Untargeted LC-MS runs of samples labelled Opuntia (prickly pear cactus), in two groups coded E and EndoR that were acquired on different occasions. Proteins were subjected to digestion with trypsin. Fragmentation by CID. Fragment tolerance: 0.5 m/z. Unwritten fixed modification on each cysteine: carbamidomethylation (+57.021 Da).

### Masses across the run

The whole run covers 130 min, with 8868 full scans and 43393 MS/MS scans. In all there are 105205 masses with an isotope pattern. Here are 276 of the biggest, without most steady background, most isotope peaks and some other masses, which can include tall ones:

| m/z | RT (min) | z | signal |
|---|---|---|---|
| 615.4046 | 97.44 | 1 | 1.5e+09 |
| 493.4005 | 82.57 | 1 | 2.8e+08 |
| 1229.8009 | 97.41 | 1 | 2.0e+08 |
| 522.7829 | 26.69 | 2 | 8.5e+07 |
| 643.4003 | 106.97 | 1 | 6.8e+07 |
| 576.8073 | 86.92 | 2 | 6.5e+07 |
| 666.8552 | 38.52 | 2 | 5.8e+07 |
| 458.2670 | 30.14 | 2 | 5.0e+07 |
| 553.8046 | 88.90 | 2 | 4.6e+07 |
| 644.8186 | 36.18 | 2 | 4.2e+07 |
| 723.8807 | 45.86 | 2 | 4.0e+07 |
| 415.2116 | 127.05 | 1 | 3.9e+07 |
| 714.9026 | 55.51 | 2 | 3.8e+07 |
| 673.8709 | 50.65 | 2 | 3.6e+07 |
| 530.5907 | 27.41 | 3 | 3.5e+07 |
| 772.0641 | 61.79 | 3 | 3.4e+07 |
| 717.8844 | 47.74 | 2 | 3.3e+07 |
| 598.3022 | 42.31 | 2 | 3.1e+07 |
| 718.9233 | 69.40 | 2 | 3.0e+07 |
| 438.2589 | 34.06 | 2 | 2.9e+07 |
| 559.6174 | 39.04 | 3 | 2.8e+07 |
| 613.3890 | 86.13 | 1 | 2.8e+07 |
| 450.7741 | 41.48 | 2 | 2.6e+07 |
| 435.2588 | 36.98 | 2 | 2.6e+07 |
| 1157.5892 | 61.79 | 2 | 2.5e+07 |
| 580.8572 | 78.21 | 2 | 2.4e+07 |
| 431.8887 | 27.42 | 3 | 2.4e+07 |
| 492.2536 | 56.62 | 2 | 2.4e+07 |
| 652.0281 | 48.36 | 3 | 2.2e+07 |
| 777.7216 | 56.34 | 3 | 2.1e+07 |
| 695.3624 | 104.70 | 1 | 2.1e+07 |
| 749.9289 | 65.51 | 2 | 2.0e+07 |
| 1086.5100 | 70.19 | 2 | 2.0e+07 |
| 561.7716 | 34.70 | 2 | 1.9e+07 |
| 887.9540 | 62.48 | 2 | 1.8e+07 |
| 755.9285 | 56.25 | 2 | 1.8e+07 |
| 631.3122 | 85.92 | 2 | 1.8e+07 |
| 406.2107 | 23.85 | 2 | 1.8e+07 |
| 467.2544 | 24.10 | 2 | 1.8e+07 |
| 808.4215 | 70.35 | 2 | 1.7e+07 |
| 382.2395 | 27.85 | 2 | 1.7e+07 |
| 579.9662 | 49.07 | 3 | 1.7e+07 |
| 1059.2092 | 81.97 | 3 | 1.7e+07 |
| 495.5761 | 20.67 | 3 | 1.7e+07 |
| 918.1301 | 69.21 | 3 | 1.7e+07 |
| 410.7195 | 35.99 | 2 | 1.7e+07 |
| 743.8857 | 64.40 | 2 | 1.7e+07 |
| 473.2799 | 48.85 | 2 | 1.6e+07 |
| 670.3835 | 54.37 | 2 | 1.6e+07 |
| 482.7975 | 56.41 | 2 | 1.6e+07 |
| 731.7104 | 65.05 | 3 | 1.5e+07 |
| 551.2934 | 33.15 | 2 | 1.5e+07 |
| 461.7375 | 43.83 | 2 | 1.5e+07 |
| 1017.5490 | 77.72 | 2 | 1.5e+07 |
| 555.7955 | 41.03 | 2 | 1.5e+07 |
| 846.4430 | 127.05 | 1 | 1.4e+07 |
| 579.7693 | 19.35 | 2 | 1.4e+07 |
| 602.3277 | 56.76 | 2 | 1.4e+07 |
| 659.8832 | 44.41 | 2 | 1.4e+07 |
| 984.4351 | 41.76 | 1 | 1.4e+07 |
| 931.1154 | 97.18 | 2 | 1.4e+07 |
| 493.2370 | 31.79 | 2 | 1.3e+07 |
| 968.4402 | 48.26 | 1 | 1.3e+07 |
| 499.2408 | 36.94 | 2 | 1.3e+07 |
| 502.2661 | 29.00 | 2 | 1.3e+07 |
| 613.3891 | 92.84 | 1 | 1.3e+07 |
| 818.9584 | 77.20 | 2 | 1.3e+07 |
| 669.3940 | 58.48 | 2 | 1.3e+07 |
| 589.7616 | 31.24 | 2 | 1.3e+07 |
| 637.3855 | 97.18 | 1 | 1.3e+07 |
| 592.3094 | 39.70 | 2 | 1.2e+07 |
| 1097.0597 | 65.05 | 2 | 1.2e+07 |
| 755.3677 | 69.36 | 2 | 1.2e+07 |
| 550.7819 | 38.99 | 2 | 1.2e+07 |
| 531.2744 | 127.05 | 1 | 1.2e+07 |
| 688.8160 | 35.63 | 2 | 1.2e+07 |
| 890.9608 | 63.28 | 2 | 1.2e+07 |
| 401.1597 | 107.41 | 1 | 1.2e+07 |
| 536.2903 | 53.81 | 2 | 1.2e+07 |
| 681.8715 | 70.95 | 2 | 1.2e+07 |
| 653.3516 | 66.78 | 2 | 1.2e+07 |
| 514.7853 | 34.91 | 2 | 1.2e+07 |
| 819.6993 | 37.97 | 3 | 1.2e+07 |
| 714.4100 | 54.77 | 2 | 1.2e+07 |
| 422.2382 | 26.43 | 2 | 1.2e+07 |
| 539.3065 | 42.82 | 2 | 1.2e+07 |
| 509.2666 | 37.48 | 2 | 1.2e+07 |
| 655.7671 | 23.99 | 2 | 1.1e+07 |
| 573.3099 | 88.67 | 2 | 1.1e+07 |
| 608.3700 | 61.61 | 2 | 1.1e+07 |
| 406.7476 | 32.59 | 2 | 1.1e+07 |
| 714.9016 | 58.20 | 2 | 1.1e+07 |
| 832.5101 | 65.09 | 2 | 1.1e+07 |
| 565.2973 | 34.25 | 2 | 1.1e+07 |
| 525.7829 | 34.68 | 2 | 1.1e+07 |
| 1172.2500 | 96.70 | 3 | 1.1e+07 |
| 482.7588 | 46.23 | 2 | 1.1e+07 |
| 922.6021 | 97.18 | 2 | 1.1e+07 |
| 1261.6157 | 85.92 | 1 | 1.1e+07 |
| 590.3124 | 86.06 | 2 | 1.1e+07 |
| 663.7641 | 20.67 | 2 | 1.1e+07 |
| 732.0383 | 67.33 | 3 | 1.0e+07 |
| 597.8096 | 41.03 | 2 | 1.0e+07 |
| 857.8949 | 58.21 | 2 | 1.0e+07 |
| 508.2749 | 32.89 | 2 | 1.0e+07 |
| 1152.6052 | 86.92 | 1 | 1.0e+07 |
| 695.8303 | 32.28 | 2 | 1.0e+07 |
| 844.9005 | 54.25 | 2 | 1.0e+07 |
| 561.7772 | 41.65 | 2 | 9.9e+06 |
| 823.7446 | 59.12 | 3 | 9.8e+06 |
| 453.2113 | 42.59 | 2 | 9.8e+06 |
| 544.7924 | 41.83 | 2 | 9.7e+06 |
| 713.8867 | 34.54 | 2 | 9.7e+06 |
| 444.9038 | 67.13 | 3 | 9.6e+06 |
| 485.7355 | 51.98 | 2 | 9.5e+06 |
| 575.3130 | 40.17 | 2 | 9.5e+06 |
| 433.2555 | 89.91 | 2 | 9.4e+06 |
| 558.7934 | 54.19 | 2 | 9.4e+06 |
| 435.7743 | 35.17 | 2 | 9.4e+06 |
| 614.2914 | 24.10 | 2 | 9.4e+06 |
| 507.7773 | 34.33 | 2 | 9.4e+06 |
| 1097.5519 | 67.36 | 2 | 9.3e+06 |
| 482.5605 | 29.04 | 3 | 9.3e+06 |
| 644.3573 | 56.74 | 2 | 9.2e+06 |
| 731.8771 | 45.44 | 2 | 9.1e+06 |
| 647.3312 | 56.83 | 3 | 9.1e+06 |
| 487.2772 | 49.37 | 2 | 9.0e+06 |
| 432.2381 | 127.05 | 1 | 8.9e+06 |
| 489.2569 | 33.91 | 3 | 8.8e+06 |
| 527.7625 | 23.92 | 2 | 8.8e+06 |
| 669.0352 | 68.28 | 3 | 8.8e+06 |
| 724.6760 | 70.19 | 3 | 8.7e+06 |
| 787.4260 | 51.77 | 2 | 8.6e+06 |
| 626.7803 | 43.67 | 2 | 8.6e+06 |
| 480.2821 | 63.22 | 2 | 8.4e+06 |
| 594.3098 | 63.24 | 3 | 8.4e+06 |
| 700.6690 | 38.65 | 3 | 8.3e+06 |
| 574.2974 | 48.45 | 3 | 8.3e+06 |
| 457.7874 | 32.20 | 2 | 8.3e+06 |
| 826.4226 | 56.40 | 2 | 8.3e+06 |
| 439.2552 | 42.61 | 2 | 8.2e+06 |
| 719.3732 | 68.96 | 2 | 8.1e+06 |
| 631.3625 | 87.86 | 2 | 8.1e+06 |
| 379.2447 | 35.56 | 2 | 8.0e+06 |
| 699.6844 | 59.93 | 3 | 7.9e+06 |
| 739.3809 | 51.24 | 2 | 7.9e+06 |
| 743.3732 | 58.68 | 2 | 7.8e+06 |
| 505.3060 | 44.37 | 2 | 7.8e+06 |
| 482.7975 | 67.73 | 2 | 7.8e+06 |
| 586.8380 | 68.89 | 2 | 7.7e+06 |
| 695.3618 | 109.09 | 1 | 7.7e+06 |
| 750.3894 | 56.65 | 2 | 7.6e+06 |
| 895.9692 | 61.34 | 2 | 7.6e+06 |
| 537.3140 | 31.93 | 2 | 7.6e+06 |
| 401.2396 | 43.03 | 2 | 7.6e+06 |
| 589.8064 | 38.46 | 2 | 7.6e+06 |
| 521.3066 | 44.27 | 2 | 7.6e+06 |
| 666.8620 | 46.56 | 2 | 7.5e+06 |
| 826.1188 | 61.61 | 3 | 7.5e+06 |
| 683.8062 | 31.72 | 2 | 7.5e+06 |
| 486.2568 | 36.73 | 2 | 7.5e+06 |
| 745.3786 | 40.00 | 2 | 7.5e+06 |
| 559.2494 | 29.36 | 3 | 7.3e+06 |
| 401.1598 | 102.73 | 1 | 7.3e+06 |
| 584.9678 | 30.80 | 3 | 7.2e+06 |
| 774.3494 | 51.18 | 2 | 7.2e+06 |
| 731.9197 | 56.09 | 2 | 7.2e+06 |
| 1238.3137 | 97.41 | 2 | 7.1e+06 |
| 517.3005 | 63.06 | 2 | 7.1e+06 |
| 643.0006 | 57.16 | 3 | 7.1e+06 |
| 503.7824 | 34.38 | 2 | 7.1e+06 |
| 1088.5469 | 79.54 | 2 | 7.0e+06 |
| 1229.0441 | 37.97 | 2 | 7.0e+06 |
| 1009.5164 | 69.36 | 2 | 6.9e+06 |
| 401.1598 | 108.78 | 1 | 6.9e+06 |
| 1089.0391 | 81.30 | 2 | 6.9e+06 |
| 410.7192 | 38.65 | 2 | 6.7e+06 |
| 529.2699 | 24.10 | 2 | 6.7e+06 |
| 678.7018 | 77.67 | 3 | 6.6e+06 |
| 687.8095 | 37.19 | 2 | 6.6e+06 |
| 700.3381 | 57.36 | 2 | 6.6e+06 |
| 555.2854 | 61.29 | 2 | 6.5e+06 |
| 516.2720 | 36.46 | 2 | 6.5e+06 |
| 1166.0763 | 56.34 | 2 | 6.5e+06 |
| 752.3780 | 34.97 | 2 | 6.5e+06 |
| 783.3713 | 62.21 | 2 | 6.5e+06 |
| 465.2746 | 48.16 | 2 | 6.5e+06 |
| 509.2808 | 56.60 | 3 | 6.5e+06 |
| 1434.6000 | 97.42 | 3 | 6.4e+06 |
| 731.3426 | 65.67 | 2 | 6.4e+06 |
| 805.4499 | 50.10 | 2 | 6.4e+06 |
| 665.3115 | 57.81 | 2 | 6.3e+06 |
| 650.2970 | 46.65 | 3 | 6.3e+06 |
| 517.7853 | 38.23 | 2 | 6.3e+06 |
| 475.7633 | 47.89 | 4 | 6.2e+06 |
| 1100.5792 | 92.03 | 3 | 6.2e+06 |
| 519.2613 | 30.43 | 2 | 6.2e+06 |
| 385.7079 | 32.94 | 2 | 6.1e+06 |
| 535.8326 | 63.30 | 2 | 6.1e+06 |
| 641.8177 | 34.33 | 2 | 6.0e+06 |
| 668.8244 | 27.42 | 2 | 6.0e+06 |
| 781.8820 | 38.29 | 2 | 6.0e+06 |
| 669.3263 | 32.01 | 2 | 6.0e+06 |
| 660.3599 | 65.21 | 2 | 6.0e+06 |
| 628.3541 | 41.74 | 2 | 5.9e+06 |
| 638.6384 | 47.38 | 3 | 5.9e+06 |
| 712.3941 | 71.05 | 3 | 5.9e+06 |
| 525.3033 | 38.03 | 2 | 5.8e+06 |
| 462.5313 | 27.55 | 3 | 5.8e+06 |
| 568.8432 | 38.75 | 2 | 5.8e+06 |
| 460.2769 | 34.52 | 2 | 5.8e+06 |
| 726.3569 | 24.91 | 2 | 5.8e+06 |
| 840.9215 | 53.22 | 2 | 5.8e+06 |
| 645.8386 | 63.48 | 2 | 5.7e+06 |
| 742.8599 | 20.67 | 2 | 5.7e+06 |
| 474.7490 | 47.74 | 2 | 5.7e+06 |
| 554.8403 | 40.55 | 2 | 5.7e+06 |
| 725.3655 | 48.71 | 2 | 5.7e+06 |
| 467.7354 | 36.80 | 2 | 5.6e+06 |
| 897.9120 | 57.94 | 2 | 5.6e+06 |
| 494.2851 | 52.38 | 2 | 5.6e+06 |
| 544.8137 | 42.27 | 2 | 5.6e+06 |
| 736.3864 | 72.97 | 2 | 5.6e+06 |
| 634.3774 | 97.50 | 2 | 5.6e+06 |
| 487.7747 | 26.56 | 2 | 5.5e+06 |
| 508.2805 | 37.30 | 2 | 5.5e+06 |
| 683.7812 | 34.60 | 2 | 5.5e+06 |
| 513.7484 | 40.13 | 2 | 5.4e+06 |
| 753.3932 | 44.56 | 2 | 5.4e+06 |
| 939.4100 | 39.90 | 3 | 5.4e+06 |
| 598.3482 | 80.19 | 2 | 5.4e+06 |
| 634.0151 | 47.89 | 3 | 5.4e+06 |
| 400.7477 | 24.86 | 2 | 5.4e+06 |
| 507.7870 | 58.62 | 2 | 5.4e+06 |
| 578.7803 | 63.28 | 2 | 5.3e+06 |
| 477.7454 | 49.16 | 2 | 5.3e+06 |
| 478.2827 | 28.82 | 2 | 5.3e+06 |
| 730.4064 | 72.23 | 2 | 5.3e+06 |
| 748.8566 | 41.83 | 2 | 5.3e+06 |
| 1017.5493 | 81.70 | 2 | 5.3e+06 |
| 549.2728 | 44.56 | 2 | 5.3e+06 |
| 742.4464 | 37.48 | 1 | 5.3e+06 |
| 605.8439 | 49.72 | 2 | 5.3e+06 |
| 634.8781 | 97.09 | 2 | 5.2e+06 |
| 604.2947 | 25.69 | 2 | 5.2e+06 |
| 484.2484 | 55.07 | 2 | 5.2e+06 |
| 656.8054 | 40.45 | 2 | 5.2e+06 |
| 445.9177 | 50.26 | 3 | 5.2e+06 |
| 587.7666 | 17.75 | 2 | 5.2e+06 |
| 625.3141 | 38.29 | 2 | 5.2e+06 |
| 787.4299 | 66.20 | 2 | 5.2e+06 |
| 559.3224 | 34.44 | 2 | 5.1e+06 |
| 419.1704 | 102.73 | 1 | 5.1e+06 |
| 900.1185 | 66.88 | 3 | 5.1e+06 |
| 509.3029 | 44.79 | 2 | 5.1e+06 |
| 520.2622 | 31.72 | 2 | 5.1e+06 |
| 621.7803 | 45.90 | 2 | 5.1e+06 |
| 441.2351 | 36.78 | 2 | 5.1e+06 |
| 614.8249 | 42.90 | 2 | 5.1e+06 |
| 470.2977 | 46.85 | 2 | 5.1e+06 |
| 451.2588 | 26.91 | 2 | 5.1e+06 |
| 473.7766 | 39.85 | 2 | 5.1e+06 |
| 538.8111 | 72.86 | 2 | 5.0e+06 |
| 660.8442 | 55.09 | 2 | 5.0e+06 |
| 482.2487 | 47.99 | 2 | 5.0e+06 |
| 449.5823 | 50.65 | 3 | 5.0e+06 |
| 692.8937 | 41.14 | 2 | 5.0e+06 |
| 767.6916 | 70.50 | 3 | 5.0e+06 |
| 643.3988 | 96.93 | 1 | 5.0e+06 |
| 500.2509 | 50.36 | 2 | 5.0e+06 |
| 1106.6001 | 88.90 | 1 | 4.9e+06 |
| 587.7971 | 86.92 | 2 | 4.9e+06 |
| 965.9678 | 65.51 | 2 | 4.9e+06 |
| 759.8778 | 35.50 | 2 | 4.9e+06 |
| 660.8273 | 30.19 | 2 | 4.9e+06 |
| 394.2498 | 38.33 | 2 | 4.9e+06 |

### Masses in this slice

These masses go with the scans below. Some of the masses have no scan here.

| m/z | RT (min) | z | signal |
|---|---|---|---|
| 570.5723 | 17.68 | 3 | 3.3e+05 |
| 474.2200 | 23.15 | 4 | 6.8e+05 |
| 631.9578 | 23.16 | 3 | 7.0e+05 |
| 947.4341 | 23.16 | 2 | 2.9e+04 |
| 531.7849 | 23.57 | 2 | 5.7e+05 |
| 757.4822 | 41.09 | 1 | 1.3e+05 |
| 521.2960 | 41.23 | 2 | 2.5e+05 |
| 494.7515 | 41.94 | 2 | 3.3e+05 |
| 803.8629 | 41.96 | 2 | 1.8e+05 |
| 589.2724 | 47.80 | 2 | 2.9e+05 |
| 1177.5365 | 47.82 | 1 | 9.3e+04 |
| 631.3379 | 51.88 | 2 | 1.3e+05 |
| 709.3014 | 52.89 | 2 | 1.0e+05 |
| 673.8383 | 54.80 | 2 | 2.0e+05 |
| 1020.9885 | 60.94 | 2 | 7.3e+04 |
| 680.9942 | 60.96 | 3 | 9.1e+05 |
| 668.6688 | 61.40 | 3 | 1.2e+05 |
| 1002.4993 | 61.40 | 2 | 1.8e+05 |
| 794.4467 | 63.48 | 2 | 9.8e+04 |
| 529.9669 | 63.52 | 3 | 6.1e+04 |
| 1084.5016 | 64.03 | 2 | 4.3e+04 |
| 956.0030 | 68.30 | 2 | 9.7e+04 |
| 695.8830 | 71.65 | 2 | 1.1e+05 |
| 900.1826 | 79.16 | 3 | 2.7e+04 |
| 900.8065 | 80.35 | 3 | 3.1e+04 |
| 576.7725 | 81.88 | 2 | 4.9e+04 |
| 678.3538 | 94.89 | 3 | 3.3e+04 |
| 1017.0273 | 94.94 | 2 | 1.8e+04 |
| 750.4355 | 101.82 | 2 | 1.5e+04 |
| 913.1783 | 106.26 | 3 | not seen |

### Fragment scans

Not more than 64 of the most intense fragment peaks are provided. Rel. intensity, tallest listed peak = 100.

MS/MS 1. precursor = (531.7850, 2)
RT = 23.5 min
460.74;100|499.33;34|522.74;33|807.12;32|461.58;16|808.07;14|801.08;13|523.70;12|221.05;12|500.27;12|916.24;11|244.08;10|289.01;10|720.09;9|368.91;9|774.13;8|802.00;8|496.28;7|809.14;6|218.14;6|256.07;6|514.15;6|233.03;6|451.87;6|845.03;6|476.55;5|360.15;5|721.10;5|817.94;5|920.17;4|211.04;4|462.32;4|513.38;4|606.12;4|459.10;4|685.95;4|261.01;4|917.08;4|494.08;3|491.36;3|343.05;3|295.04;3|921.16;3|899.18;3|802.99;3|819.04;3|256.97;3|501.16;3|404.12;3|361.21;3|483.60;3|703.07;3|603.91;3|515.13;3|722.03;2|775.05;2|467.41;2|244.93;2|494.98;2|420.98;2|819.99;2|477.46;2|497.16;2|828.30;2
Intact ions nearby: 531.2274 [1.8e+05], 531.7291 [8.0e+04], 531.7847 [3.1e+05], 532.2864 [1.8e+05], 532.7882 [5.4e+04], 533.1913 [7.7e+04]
What each peak is:
m/z 218.14: y2 +AK
m/z 289.01: y3 +A
m/z 360.15: y4 +A
m/z 459.10: y5 +V
m/z 606.12: y6 +M(ox)
m/z 720.09: y7 +N
m/z 807.12: y8 +S
m/z 460.74: y9 2+ +L
m/z 256.07: b3 +AAL
m/z 774.13: b8
m/z 916.24: b10 +AA
m/z 899.18: b10-NH3
m/z 522.74: precursor-H2O 2+
m/z 721.10: y7 13C
m/z 775.05: b8 13C
m/z 808.07: y8 13C
m/z 917.08: b10 13C
Interpretation: AALSNM(ox)VAAAK, probability 99%

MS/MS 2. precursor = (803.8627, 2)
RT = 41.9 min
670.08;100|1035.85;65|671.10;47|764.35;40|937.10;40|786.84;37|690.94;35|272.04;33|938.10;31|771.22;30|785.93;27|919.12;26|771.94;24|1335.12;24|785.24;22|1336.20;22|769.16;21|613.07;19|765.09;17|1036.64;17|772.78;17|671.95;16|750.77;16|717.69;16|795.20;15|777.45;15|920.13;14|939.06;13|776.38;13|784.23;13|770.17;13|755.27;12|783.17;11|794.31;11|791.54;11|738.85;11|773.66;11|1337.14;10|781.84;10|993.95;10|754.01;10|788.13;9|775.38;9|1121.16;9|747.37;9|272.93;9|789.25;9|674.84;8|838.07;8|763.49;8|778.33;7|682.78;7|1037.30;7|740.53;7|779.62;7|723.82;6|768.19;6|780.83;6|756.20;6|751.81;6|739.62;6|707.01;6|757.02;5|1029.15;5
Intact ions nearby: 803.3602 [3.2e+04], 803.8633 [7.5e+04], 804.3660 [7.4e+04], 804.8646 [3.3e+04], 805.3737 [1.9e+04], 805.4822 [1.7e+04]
What each peak is:
m/z 272.04: y2 +PR
m/z 613.07: y5 +PED
m/z 670.08: y6 +G
m/z 769.16: y7 +V
m/z 1029.15: y9 +M(ox)L
m/z 717.69: y14 2+
m/z 775.38: y15 2+ +D
m/z 838.07: b9
m/z 937.10: b10 +V
m/z 707.01: b8-H2O
m/z 919.12: b10-H2O
m/z 671.10: y6 13C
m/z 770.17: y7 13C
m/z 920.13: b10-H2O 13C
m/z 938.10: b10 13C
Interpretation: GDFGGGSM(ox)LVGPEDPR, probability 90%

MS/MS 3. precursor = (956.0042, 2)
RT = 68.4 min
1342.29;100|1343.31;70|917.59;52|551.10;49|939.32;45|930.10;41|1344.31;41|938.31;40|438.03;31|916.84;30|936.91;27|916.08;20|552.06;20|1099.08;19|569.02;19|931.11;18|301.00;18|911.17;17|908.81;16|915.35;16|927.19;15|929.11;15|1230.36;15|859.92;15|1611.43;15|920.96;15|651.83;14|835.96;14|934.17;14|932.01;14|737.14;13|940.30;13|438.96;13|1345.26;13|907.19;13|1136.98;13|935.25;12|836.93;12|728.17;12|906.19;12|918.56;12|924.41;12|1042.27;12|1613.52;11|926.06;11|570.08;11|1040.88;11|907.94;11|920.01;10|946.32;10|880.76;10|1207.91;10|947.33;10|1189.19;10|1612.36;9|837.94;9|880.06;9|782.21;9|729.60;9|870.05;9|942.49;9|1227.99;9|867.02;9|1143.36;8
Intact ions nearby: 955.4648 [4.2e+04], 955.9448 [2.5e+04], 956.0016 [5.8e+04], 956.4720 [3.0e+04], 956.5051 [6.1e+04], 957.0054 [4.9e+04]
What each peak is:
m/z 301.00: y3 +PGK
m/z 1342.29: y14
m/z 728.17: y15 2+ +I
m/z 569.02: b6
m/z 438.03: b5-H2O
m/z 551.10: b6-H2O
m/z 1343.31: y14 13C
Interpretation: (pyro)-QTAATIPGLNYGNAAALPGK, probability 45%

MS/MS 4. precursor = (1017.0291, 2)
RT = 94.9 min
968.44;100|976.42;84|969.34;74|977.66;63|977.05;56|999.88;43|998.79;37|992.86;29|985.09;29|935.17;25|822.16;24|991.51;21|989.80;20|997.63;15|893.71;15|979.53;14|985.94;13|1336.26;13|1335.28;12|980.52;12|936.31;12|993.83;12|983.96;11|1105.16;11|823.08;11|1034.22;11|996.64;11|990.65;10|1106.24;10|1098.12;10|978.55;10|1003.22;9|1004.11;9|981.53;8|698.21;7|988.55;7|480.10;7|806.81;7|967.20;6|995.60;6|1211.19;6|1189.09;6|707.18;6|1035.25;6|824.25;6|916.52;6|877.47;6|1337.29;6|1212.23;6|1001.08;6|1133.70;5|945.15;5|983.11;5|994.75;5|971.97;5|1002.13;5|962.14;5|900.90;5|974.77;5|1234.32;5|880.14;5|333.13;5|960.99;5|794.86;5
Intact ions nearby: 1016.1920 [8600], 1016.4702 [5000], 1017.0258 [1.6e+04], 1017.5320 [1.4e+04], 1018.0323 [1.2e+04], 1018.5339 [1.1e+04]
What each peak is:
m/z 333.13: y3 +GEK
m/z 480.10: y4 +F
m/z 707.18: y6 +QV
m/z 822.16: y7 +D
m/z 935.17: y8 +L
m/z 1034.22: y9 +V
m/z 1105.16: y10 +A
m/z 1234.32: y11 +E
m/z 1335.28: y12 +T
m/z 698.21: b7
m/z 1098.12: b11
m/z 893.71: y17-H2O 2+
m/z 823.08: y7 13C
m/z 936.31: y8 13C
m/z 1035.25: y9 13C
m/z 1336.26: y12 13C
Interpretation: EVAGDLITEAVLDQVFGEK, probability 90%

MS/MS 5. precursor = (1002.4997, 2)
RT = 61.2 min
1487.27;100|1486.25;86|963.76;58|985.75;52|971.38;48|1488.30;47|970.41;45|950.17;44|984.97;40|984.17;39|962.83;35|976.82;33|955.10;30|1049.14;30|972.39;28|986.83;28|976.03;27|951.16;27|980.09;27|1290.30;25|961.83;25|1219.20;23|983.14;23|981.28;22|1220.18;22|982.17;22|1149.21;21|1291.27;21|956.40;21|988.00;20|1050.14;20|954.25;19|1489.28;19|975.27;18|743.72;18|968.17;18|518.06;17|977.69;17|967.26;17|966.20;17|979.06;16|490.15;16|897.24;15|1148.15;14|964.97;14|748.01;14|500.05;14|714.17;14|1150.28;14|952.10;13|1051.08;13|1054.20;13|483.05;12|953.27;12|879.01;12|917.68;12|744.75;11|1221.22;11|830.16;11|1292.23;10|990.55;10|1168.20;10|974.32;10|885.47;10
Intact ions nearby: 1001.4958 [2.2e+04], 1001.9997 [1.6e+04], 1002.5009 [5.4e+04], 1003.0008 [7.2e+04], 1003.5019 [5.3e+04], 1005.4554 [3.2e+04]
What each peak is:
m/z 950.17: y9
m/z 1049.14: y10 +V
m/z 1148.15: y11 +V
m/z 1219.20: y12 +A
m/z 1290.30: y13 +A
m/z 1486.25: y15 +PV
m/z 743.72: y15 2+
m/z 518.06: b5
m/z 714.17: b7 +PV
m/z 955.10: b10 +AAV
m/z 1054.20: b11 +V
m/z 1168.20: b12 +N
m/z 500.05: b5-H2O
m/z 490.15: y5 or a5
m/z 951.16: y9 13C
m/z 1050.14: y10 13C
m/z 1220.18: y12 13C
m/z 1291.27: y13 13C
Interpretation: M(ox)SLGLPVAAVVNCADNTGAK, probability 90%

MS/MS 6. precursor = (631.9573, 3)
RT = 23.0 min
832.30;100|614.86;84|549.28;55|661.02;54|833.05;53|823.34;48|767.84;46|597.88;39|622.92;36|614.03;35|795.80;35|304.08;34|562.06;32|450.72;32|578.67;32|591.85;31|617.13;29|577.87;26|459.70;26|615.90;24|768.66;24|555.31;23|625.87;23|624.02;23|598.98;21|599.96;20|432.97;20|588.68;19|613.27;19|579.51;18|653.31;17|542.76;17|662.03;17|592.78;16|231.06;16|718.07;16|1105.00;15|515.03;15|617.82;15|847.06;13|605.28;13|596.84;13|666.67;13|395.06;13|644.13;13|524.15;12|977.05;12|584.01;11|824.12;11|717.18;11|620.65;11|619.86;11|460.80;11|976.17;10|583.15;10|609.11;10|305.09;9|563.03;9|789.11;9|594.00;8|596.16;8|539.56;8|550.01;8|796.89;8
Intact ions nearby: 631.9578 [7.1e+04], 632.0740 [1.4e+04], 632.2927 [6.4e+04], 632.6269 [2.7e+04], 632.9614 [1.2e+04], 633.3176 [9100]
What each peak is:
m/z 304.08: y2 +ER
m/z 432.97: y3 +E
m/z 562.06: y4 +E
m/z 661.02: y5 +V
m/z 789.11: y6 +K
m/z 395.06: y6 2+
m/z 459.70: y7 2+ +E
m/z 524.15: y8 2+ +E
m/z 588.68: y9 2+ +E
m/z 653.31: y10 2+ +E
m/z 717.18: y11 2+ +K
m/z 767.84: y12 2+ +T
m/z 832.30: y13 2+ +E
m/z 555.31: y13 3+
m/z 718.07: b6
m/z 847.06: b7 +E
m/z 976.17: b8 +E
m/z 617.13: b10 2+ +EK
m/z 666.67: b11 2+ +V
m/z 795.80: b13 2+ +EE
m/z 231.06: b2 or b4 2+
m/z 644.13: y5-NH3 or y10-H2O 2+
m/z 625.87: precursor-H2O 3+
m/z 563.03: y4 13C
m/z 662.03: y5 13C
Interpretation: TEETKEEEEKVEEER, probability 99%

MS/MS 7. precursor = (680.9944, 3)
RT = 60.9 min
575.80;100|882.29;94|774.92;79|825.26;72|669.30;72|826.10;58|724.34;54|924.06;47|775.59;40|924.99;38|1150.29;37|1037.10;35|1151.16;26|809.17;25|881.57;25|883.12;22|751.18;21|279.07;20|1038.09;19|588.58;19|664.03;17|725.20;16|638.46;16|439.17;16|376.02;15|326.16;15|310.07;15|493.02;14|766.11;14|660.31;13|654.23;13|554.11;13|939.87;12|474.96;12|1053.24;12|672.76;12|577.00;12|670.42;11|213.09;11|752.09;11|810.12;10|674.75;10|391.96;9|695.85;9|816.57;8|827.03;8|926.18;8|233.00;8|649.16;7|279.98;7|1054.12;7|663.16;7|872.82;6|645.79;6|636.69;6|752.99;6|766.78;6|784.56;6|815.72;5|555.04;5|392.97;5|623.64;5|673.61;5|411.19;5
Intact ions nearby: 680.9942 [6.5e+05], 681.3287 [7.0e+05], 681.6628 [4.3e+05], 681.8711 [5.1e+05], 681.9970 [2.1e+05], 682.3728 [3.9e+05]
What each peak is:
m/z 411.19: y3 +VHR
m/z 654.23: y6 +AGD
m/z 751.18: y7 +P
m/z 638.46: y11 2+
m/z 695.85: y12 2+ +D
m/z 724.34: y13 2+ +G
m/z 774.92: y14 2+ +T
m/z 825.26: y15 2+ +T
m/z 882.29: y16 2+ +L
m/z 588.58: y16 3+
m/z 939.87: y17 2+ +D
m/z 279.07: b2 +YD
m/z 645.79: b11 2+
m/z 766.11: y14-H2O 2+ or b7
m/z 752.09: y7 13C
Interpretation: YDLTTGDYLFTPAGDVHR, probability 99%

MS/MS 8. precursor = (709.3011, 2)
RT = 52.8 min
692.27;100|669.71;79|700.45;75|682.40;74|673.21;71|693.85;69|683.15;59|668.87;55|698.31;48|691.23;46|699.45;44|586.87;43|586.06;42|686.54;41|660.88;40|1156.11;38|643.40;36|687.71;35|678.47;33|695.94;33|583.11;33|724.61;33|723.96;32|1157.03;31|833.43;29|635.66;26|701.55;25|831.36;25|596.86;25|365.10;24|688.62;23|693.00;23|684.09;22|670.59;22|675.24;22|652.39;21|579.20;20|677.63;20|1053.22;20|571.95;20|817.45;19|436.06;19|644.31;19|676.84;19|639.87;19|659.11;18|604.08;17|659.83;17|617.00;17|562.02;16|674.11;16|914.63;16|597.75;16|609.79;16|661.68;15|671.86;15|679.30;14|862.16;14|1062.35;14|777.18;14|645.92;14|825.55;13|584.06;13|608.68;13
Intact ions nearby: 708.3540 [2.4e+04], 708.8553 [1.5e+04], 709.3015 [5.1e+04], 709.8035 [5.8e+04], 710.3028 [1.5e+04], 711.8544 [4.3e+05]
What each peak is:
m/z 365.10: y3 +FAK
m/z 436.06: y4 +A
m/z 583.11: y5 +F
m/z 682.40: y6 +V
m/z 1156.11: y10
m/z 652.39: y11 2+ +M(ox)
m/z 1053.22: b9
m/z 700.45: precursor-H2O 2+
m/z 584.06: y5 13C
m/z 1157.03: y10 13C
Interpretation: NM(ox)DDDEVFAFAK, probability 90%

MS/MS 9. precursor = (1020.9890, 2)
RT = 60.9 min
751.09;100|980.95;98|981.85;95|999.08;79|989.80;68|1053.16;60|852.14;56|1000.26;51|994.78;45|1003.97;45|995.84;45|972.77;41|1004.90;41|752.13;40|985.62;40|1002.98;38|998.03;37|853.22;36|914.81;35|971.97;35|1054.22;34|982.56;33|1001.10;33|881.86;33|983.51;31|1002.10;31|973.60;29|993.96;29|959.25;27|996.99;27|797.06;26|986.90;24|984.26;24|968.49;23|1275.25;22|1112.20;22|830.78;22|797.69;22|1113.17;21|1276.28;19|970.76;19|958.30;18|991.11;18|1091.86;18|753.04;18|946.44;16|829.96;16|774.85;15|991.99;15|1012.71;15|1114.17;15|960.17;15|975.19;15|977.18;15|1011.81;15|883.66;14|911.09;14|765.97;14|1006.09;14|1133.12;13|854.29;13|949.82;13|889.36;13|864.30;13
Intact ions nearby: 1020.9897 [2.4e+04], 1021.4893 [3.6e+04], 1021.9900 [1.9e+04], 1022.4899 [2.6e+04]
The same neutral mass as scan 7, at another charge and at about the same time. Recurring here: scan 7's y7, y14 2+ and y16 2+.
What each peak is:
m/z 751.09: y7
m/z 852.14: y8 +T
m/z 999.08: y9 +F
m/z 1112.20: y10 +L
m/z 1275.25: y11 +Y
m/z 774.85: y14 2+ +TGD
m/z 881.86: y16 2+ +LT
m/z 765.97: b7
m/z 911.09: b8-H2O
m/z 1011.81: precursor-H2O 2+
m/z 752.13: y7 13C
m/z 853.22: y8 13C
m/z 1000.26: y9 13C
m/z 1276.28: y11 13C
Interpretation: YDLTTGDYLFTPAGDVHR, probability 90%

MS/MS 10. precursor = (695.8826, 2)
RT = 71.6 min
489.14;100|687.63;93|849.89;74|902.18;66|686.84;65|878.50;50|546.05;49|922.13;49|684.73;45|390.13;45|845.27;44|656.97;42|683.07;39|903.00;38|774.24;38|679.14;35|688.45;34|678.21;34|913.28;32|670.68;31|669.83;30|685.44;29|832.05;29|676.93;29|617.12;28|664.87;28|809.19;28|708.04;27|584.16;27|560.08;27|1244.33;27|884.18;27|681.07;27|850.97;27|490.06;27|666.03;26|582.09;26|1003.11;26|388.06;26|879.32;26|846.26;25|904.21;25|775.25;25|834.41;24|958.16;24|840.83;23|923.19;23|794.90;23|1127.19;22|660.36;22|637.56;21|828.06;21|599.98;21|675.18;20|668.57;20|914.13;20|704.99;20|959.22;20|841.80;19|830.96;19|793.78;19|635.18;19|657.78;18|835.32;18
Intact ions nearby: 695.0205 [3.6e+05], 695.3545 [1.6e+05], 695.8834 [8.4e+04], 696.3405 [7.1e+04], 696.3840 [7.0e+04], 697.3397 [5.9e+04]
What each peak is:
m/z 388.06: y3 +QLK
m/z 489.14: y4 +T
m/z 560.08: y5 +A
m/z 774.24: y7 +DV
m/z 845.27: y8 +A
m/z 546.05: b5
m/z 617.12: b6 +A
m/z 902.18: b9 +DVA
m/z 1244.33: b12 +TQL
m/z 884.18: b9-H2O
m/z 686.84: precursor-H2O 2+
m/z 490.06: y4 13C
m/z 846.26: y8 13C
m/z 903.00: b9 13C
Interpretation: GDLFLADVATQLK, probability 99%

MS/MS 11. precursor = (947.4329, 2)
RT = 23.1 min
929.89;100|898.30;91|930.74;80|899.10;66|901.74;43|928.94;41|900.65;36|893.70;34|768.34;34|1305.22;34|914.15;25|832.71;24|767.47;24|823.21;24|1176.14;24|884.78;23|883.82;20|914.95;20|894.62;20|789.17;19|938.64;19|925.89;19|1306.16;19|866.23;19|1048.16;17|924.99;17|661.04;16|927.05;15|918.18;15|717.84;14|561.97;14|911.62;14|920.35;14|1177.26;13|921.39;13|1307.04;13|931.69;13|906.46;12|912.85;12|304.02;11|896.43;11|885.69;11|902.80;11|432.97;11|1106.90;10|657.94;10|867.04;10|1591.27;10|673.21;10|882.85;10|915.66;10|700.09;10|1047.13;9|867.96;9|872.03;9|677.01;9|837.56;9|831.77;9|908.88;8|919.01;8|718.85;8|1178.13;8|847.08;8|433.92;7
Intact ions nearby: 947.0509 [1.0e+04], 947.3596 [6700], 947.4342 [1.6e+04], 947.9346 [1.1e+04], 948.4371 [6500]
Same neutral mass as scan 6, at another charge and at about the same time. Shared peaks include that scan's b7, y2, y3, y4, y5 and y6.
What each peak is:
m/z 304.02: y2 +ER
m/z 432.97: y3 +E
m/z 561.97: y4 +E
m/z 661.04: y5 +V
m/z 789.17: y6 +K
m/z 918.18: y7 +E
m/z 1047.13: y8 +E
m/z 1176.14: y9 +E
m/z 1305.22: y10 +E
m/z 768.34: y12 2+ +TK
m/z 847.08: b7
m/z 700.09: b6-H2O
m/z 919.01: y7 13C
m/z 1177.26: y9 13C
m/z 1306.16: y10 13C
Interpretation: TEETKEEEEKVEEER, probability 99%

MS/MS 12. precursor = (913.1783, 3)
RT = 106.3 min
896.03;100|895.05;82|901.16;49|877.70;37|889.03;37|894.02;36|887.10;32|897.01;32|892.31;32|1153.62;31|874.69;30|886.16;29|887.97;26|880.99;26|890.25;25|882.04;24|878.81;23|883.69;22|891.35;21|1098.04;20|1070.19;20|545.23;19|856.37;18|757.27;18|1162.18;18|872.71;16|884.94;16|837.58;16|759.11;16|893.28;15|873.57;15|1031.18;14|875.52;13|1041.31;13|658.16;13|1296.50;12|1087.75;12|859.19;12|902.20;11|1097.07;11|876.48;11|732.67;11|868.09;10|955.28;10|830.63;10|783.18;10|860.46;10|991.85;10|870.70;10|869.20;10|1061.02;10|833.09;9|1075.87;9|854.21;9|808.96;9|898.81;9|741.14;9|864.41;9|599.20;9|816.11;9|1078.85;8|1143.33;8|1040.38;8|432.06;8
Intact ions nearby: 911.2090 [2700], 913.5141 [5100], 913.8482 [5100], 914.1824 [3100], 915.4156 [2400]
What each peak is:
m/z 432.06: y4
m/z 545.23: y5 +L
m/z 658.16: y6 +L
m/z 757.27: y7 +V
m/z 1070.19: y21 2+
m/z 1162.18: y23 2+ +AL
m/z 599.20: b6
m/z 1040.38: b10
m/z 1097.07: b22 2+
m/z 1153.62: b11 or b23 2+
Interpretation: DLSVALNTPEIVLVATDTGAVLLN(deam)GLK, probability 65%

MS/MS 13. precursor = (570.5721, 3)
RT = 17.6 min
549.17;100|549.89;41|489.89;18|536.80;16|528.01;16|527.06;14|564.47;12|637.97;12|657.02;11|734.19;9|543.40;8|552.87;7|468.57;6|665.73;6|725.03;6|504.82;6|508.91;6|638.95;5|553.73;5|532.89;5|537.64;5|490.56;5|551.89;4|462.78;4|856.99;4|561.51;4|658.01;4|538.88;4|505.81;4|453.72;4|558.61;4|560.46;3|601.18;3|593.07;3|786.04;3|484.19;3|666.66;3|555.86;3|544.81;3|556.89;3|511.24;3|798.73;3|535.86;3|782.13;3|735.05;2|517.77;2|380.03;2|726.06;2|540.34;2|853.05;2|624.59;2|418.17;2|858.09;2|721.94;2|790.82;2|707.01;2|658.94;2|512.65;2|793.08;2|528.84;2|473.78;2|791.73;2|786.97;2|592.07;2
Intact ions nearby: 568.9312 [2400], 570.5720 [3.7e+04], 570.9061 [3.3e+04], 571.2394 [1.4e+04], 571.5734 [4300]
What each peak is:
m/z 657.02: y5
m/z 786.04: y6 +E
m/z 536.80: y9 2+ +SKA
m/z 734.19: y12 2+ +HEE
m/z 489.89: y12 3+
m/z 508.91: b4
m/z 637.97: b5 +E
m/z 725.03: b6 +S
m/z 853.05: b7 +K
m/z 527.06: b9 2+ +AE
m/z 528.01: y9-NH3 2+ or y9-H2O 2+
m/z 564.47: precursor-H2O 3+
m/z 658.01: y5 13C
m/z 726.06: b6 13C
m/z 786.97: y6 13C
Interpretation: (ac)-AEHEESKAESM(ox)M(ox)EK, probability 99%

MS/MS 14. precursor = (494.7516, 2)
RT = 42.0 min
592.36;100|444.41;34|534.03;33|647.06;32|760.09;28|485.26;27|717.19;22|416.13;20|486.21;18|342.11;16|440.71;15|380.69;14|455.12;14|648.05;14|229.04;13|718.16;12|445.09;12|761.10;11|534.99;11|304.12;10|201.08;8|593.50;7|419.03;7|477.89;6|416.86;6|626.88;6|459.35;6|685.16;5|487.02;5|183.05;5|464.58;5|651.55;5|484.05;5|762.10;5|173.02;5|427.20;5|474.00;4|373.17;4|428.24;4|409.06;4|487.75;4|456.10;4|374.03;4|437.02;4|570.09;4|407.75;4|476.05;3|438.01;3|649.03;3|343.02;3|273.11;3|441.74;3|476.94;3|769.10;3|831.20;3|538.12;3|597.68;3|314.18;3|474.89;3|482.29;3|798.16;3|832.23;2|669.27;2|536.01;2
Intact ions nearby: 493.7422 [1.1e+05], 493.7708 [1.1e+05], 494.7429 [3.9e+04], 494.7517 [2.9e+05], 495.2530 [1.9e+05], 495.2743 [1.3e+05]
What each peak is:
m/z 304.12: y2 +ER
m/z 419.03: y3 +D
m/z 534.03: y4 +D
m/z 647.06: y5 +L
m/z 760.09: y6 +I
m/z 380.69: y6 2+
m/z 229.04: b2 +LD
m/z 342.11: b3 +I
m/z 455.12: b4 +L
m/z 570.09: b5 +D
m/z 685.16: b6 +D
m/z 201.08: a2
m/z 314.18: a3
m/z 456.10: b4 13C
m/z 534.99: y4 13C
m/z 648.05: y5 13C
m/z 761.10: y6 13C
Interpretation: LDILDDER, probability 99%

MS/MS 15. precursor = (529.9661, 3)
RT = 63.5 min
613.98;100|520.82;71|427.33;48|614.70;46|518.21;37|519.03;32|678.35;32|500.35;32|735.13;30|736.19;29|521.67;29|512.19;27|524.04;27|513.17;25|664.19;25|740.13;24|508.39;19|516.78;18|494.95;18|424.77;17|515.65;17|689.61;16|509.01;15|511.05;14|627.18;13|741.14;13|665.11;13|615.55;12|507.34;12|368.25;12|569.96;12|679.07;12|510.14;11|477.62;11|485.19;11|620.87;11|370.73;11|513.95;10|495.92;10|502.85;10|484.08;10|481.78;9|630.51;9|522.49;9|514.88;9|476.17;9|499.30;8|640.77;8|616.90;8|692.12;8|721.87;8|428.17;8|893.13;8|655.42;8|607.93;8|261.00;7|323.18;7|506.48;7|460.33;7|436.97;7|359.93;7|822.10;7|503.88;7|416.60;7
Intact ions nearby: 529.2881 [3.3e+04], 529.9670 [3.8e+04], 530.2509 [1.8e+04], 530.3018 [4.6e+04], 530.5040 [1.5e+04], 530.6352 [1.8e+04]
What each peak is:
m/z 261.00: y2 +NK
m/z 359.93: y3 +V
m/z 735.13: y6 +NNF
m/z 368.25: y6 2+
m/z 424.77: y7 2+ +I
m/z 569.96: b5
m/z 627.18: b6 +G
m/z 740.13: b7 +L
m/z 370.73: b7 2+
m/z 427.33: b8 2+ +I
m/z 484.08: b9 2+ +N
m/z 614.70: b11 2+ +NF
m/z 664.19: b12 2+ +V
m/z 655.42: b12-H2O 2+
m/z 524.04: precursor-H2O 3+
m/z 741.14: b7 13C
Interpretation: IQQVTGLINNFVNK, probability 90%

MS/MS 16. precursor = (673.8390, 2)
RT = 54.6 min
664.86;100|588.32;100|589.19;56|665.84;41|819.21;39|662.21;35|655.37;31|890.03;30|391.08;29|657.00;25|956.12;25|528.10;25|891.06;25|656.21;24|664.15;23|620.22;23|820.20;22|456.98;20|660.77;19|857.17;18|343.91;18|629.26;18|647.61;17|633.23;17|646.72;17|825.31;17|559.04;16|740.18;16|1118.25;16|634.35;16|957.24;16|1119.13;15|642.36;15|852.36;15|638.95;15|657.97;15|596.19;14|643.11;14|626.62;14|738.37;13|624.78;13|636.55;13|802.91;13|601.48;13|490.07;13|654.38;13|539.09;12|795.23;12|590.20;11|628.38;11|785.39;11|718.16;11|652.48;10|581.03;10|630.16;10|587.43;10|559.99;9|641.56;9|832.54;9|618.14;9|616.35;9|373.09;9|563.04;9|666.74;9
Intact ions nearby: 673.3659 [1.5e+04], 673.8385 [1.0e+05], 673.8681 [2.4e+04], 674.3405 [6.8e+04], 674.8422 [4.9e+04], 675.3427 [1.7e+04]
What each peak is:
m/z 391.08: y3 +EDK
m/z 490.07: y4 +V
m/z 718.16: y6 +EV
m/z 819.21: y7 +T
m/z 1118.25: y10 +DLA
m/z 616.35: y11 2+ +I
m/z 343.91: b3 +DID
m/z 456.98: b4 +L
m/z 528.10: b5 +A
m/z 629.26: b6 +T
m/z 857.17: b8 +EV
m/z 956.12: b9 +V
m/z 740.18: b7-H2O
m/z 664.86: precursor-H2O 2+
m/z 820.20: y7 13C
m/z 957.24: b9 13C
Interpretation: DIDLATEVVEDK, probability 99%

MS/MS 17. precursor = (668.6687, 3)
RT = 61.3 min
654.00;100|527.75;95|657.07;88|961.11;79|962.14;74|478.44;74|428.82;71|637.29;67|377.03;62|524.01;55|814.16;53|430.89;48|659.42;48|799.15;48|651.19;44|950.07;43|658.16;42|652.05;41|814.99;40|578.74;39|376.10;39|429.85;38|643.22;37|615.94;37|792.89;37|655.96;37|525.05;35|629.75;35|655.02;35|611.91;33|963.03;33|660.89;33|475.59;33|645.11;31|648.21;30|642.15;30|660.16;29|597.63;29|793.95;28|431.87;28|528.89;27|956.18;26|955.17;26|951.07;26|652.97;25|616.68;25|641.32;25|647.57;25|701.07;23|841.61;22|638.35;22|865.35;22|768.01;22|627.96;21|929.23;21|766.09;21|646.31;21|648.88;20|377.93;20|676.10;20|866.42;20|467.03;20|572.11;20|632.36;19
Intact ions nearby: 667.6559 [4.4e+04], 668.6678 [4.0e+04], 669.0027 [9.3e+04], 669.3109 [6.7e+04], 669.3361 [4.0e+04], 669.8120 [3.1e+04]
What each peak is:
m/z 376.10: y4
m/z 929.23: y19 2+
m/z 478.44: b10 2+
m/z 527.75: b11 2+ +V
m/z 865.35: b17 2+
Interpretation: M(ox)SLGLPVAAVVNCADNTGAK, probability 90%

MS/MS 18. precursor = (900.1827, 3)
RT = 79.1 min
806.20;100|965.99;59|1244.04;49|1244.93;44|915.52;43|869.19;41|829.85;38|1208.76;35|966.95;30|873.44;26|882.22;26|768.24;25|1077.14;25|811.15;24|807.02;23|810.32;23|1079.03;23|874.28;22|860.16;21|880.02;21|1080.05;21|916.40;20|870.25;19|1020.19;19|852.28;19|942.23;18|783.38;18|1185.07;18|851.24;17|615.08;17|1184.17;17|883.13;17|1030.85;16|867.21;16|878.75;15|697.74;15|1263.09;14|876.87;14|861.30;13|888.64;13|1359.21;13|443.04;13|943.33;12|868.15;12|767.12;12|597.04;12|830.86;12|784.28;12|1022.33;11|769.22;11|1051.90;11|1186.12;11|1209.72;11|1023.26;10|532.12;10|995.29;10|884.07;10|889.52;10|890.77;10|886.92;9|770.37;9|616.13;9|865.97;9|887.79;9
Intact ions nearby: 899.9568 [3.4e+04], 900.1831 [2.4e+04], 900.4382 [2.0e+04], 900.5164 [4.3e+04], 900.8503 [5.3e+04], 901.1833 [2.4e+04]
What each peak is:
m/z 867.21: y15 2+
m/z 915.52: y16 2+ +P
m/z 965.99: y17 2+ +T
m/z 829.85: b15 2+
m/z 1263.09: b23 2+
Interpretation: AQQTIILTPIPQPQQVPILSPPYR, probability 90%

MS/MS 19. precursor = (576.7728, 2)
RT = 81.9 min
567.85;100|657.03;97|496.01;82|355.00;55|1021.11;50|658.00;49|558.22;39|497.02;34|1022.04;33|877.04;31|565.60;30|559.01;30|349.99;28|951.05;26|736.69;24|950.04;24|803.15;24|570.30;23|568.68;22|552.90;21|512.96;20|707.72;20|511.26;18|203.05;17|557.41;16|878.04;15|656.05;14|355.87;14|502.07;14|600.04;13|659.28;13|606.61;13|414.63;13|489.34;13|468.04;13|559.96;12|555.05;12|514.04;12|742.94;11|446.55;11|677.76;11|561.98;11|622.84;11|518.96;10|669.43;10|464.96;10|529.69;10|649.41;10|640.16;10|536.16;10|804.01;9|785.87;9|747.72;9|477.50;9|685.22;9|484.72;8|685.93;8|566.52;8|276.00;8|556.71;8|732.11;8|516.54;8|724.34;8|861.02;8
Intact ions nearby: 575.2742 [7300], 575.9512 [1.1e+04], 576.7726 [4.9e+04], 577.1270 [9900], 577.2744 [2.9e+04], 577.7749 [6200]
What each peak is:
m/z 203.05: y2 +AL
m/z 349.99: y3 +F
m/z 512.96: y4 +Y
m/z 600.04: y5 +S
m/z 657.03: y6 +G
m/z 877.04: y8 +GY
m/z 276.00: b3 +GAF
m/z 496.01: b5 +GY
m/z 552.90: b6 +G
m/z 640.16: b7 +S
m/z 803.15: b8 +Y
m/z 950.04: b9 +F
m/z 1021.11: b10 +A
m/z 567.85: precursor-H2O 2+
m/z 497.02: b5 13C
m/z 658.00: y6 13C
m/z 804.01: b8 13C
m/z 878.04: y8 13C
m/z 1022.04: b10 13C
Interpretation: GAFGYGSYFAL, probability 99%

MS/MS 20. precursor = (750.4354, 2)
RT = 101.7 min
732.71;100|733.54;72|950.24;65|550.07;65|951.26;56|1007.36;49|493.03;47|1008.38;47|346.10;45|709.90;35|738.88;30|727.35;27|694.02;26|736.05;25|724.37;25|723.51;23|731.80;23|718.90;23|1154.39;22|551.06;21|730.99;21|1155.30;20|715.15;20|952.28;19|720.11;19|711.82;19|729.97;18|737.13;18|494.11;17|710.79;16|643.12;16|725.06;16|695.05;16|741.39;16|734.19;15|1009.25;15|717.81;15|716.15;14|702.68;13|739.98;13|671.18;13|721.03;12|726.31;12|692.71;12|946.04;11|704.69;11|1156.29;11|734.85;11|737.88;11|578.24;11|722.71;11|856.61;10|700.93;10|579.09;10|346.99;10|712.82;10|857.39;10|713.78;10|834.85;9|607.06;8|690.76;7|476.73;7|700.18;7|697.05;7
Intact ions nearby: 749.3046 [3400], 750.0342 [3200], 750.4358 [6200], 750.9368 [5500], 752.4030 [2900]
What each peak is: nothing assigned
Interpretation: no peptide assigned

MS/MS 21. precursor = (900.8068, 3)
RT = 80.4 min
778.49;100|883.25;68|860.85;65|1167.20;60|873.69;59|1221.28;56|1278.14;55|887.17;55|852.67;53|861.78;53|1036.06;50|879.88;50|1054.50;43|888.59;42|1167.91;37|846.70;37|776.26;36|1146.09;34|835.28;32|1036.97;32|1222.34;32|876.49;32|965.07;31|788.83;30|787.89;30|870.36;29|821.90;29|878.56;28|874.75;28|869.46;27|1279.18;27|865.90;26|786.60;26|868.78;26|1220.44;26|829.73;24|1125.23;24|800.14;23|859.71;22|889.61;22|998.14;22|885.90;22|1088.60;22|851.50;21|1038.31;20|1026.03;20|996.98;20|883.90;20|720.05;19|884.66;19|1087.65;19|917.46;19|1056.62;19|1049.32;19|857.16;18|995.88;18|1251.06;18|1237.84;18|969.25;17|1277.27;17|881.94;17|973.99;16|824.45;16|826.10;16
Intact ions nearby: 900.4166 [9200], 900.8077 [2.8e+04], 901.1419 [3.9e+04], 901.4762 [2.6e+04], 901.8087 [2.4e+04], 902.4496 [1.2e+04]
What each peak is:
m/z 965.07: y8
m/z 1036.06: y9 +A
m/z 852.67: y15 2+
m/z 1125.23: b11
m/z 776.26: b15 2+
m/z 1221.28: b23 2+
m/z 1277.27: b24 2+ +L
m/z 1036.97: y9 13C
Interpretation: ILAIIDSGNVEPSELIADM(ox)DSQILK, probability 90%

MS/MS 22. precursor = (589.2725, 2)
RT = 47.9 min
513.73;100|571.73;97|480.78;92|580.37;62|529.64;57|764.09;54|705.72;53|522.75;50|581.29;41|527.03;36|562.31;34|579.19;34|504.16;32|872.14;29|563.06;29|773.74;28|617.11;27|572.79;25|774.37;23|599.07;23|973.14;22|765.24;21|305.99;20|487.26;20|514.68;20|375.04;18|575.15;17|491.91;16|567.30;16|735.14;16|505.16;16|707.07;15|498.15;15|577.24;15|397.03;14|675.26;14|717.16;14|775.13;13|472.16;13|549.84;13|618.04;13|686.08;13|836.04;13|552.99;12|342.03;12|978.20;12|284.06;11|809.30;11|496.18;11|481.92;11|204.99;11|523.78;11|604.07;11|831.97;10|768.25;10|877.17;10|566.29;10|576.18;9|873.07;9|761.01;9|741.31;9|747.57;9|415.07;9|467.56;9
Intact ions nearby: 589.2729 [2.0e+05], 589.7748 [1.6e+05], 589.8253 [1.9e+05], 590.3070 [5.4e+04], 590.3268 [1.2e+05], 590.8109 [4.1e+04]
What each peak is:
m/z 204.99: y2 +AD
m/z 305.99: y3 +T
m/z 491.91: y4 +W
m/z 579.19: y5 +S
m/z 707.07: y6 +Q
m/z 836.04: y7 +E
m/z 342.03: b3 +EIV
m/z 599.07: b5 +EQ
m/z 686.08: b6 +S
m/z 872.14: b7 +W
m/z 973.14: b8 +T
m/z 580.37: precursor-H2O 2+
m/z 873.07: b7 13C
Interpretation: EIVEQSWTAD, probability 99%

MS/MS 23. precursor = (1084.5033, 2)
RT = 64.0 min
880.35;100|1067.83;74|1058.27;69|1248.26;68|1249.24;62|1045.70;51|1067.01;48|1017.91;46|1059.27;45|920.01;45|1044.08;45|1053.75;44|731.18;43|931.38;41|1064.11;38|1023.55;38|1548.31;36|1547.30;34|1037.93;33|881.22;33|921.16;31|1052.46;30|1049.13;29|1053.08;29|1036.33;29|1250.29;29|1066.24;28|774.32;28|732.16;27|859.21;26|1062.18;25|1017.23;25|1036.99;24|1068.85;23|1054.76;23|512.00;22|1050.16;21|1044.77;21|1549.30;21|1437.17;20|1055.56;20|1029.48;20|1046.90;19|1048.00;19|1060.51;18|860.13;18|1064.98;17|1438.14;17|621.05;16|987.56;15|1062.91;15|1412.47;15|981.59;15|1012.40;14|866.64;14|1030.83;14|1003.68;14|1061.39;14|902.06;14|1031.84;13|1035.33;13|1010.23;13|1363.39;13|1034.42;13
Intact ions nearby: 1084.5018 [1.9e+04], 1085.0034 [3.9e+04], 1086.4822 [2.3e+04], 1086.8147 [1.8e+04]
What each peak is:
m/z 731.18: y7
m/z 859.21: y8 +Q
m/z 1248.26: y11 +PEY
m/z 1363.39: y12 +D
m/z 1547.30: y14 +PS
m/z 774.32: y14 2+
m/z 880.35: y16 2+ +PD
m/z 1012.40: y18 2+ +YT
m/z 621.05: b6
m/z 920.01: b9 +PSD
m/z 1017.23: b10 +P
m/z 1437.17: b13 +EYQ
m/z 902.06: b9-H2O
m/z 732.16: y7 13C
m/z 860.13: y8 13C
m/z 921.16: b9 13C
m/z 1249.24: y11 13C
m/z 1438.14: b13 13C
m/z 1548.31: y14 13C
Interpretation: SGYTPDPSDPEYQPLAAFGR, probability 90%

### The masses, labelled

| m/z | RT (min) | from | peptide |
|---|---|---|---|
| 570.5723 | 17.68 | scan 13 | (ac)-AEHEESKAESM(ox)M(ox)EK |
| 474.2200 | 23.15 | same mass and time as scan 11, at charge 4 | TEETKEEEEKVEEER |
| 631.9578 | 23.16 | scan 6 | TEETKEEEEKVEEER |
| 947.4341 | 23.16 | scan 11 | TEETKEEEEKVEEER |
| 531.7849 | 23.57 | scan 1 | AALSNM(ox)VAAAK |
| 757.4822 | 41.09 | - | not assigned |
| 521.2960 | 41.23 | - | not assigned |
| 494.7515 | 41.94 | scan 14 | LDILDDER |
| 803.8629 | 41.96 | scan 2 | GDFGGGSM(ox)LVGPEDPR |
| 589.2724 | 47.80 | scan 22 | EIVEQSWTAD |
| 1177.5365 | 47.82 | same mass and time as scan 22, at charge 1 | EIVEQSWTAD |
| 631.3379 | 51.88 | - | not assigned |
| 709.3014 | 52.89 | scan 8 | NM(ox)DDDEVFAFAK |
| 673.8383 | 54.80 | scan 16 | DIDLATEVVEDK |
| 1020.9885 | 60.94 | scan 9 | YDLTTGDYLFTPAGDVHR |
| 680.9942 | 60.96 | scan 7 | YDLTTGDYLFTPAGDVHR |
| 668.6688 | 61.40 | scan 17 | M(ox)SLGLPVAAVVNCADNTGAK |
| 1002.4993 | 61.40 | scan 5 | M(ox)SLGLPVAAVVNCADNTGAK |
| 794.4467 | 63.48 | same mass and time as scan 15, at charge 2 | IQQVTGLINNFVNK |
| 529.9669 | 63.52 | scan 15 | IQQVTGLINNFVNK |
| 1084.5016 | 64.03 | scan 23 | SGYTPDPSDPEYQPLAAFGR |
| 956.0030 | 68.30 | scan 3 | (pyro)-QTAATIPGLNYGNAAALPGK (only a guess) |
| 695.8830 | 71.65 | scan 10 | GDLFLADVATQLK |
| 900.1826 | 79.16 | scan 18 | AQQTIILTPIPQPQQVPILSPPYR |
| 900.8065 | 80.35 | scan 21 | ILAIIDSGNVEPSELIADM(ox)DSQILK |
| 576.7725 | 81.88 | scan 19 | GAFGYGSYFAL |
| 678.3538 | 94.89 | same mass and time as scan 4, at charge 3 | EVAGDLITEAVLDQVFGEK |
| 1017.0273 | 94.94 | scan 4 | EVAGDLITEAVLDQVFGEK |
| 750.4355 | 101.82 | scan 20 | not assigned |
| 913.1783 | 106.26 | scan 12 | DLSVALNTPEIVLVATDTGAVLLN(deam)GLK (uncertain) |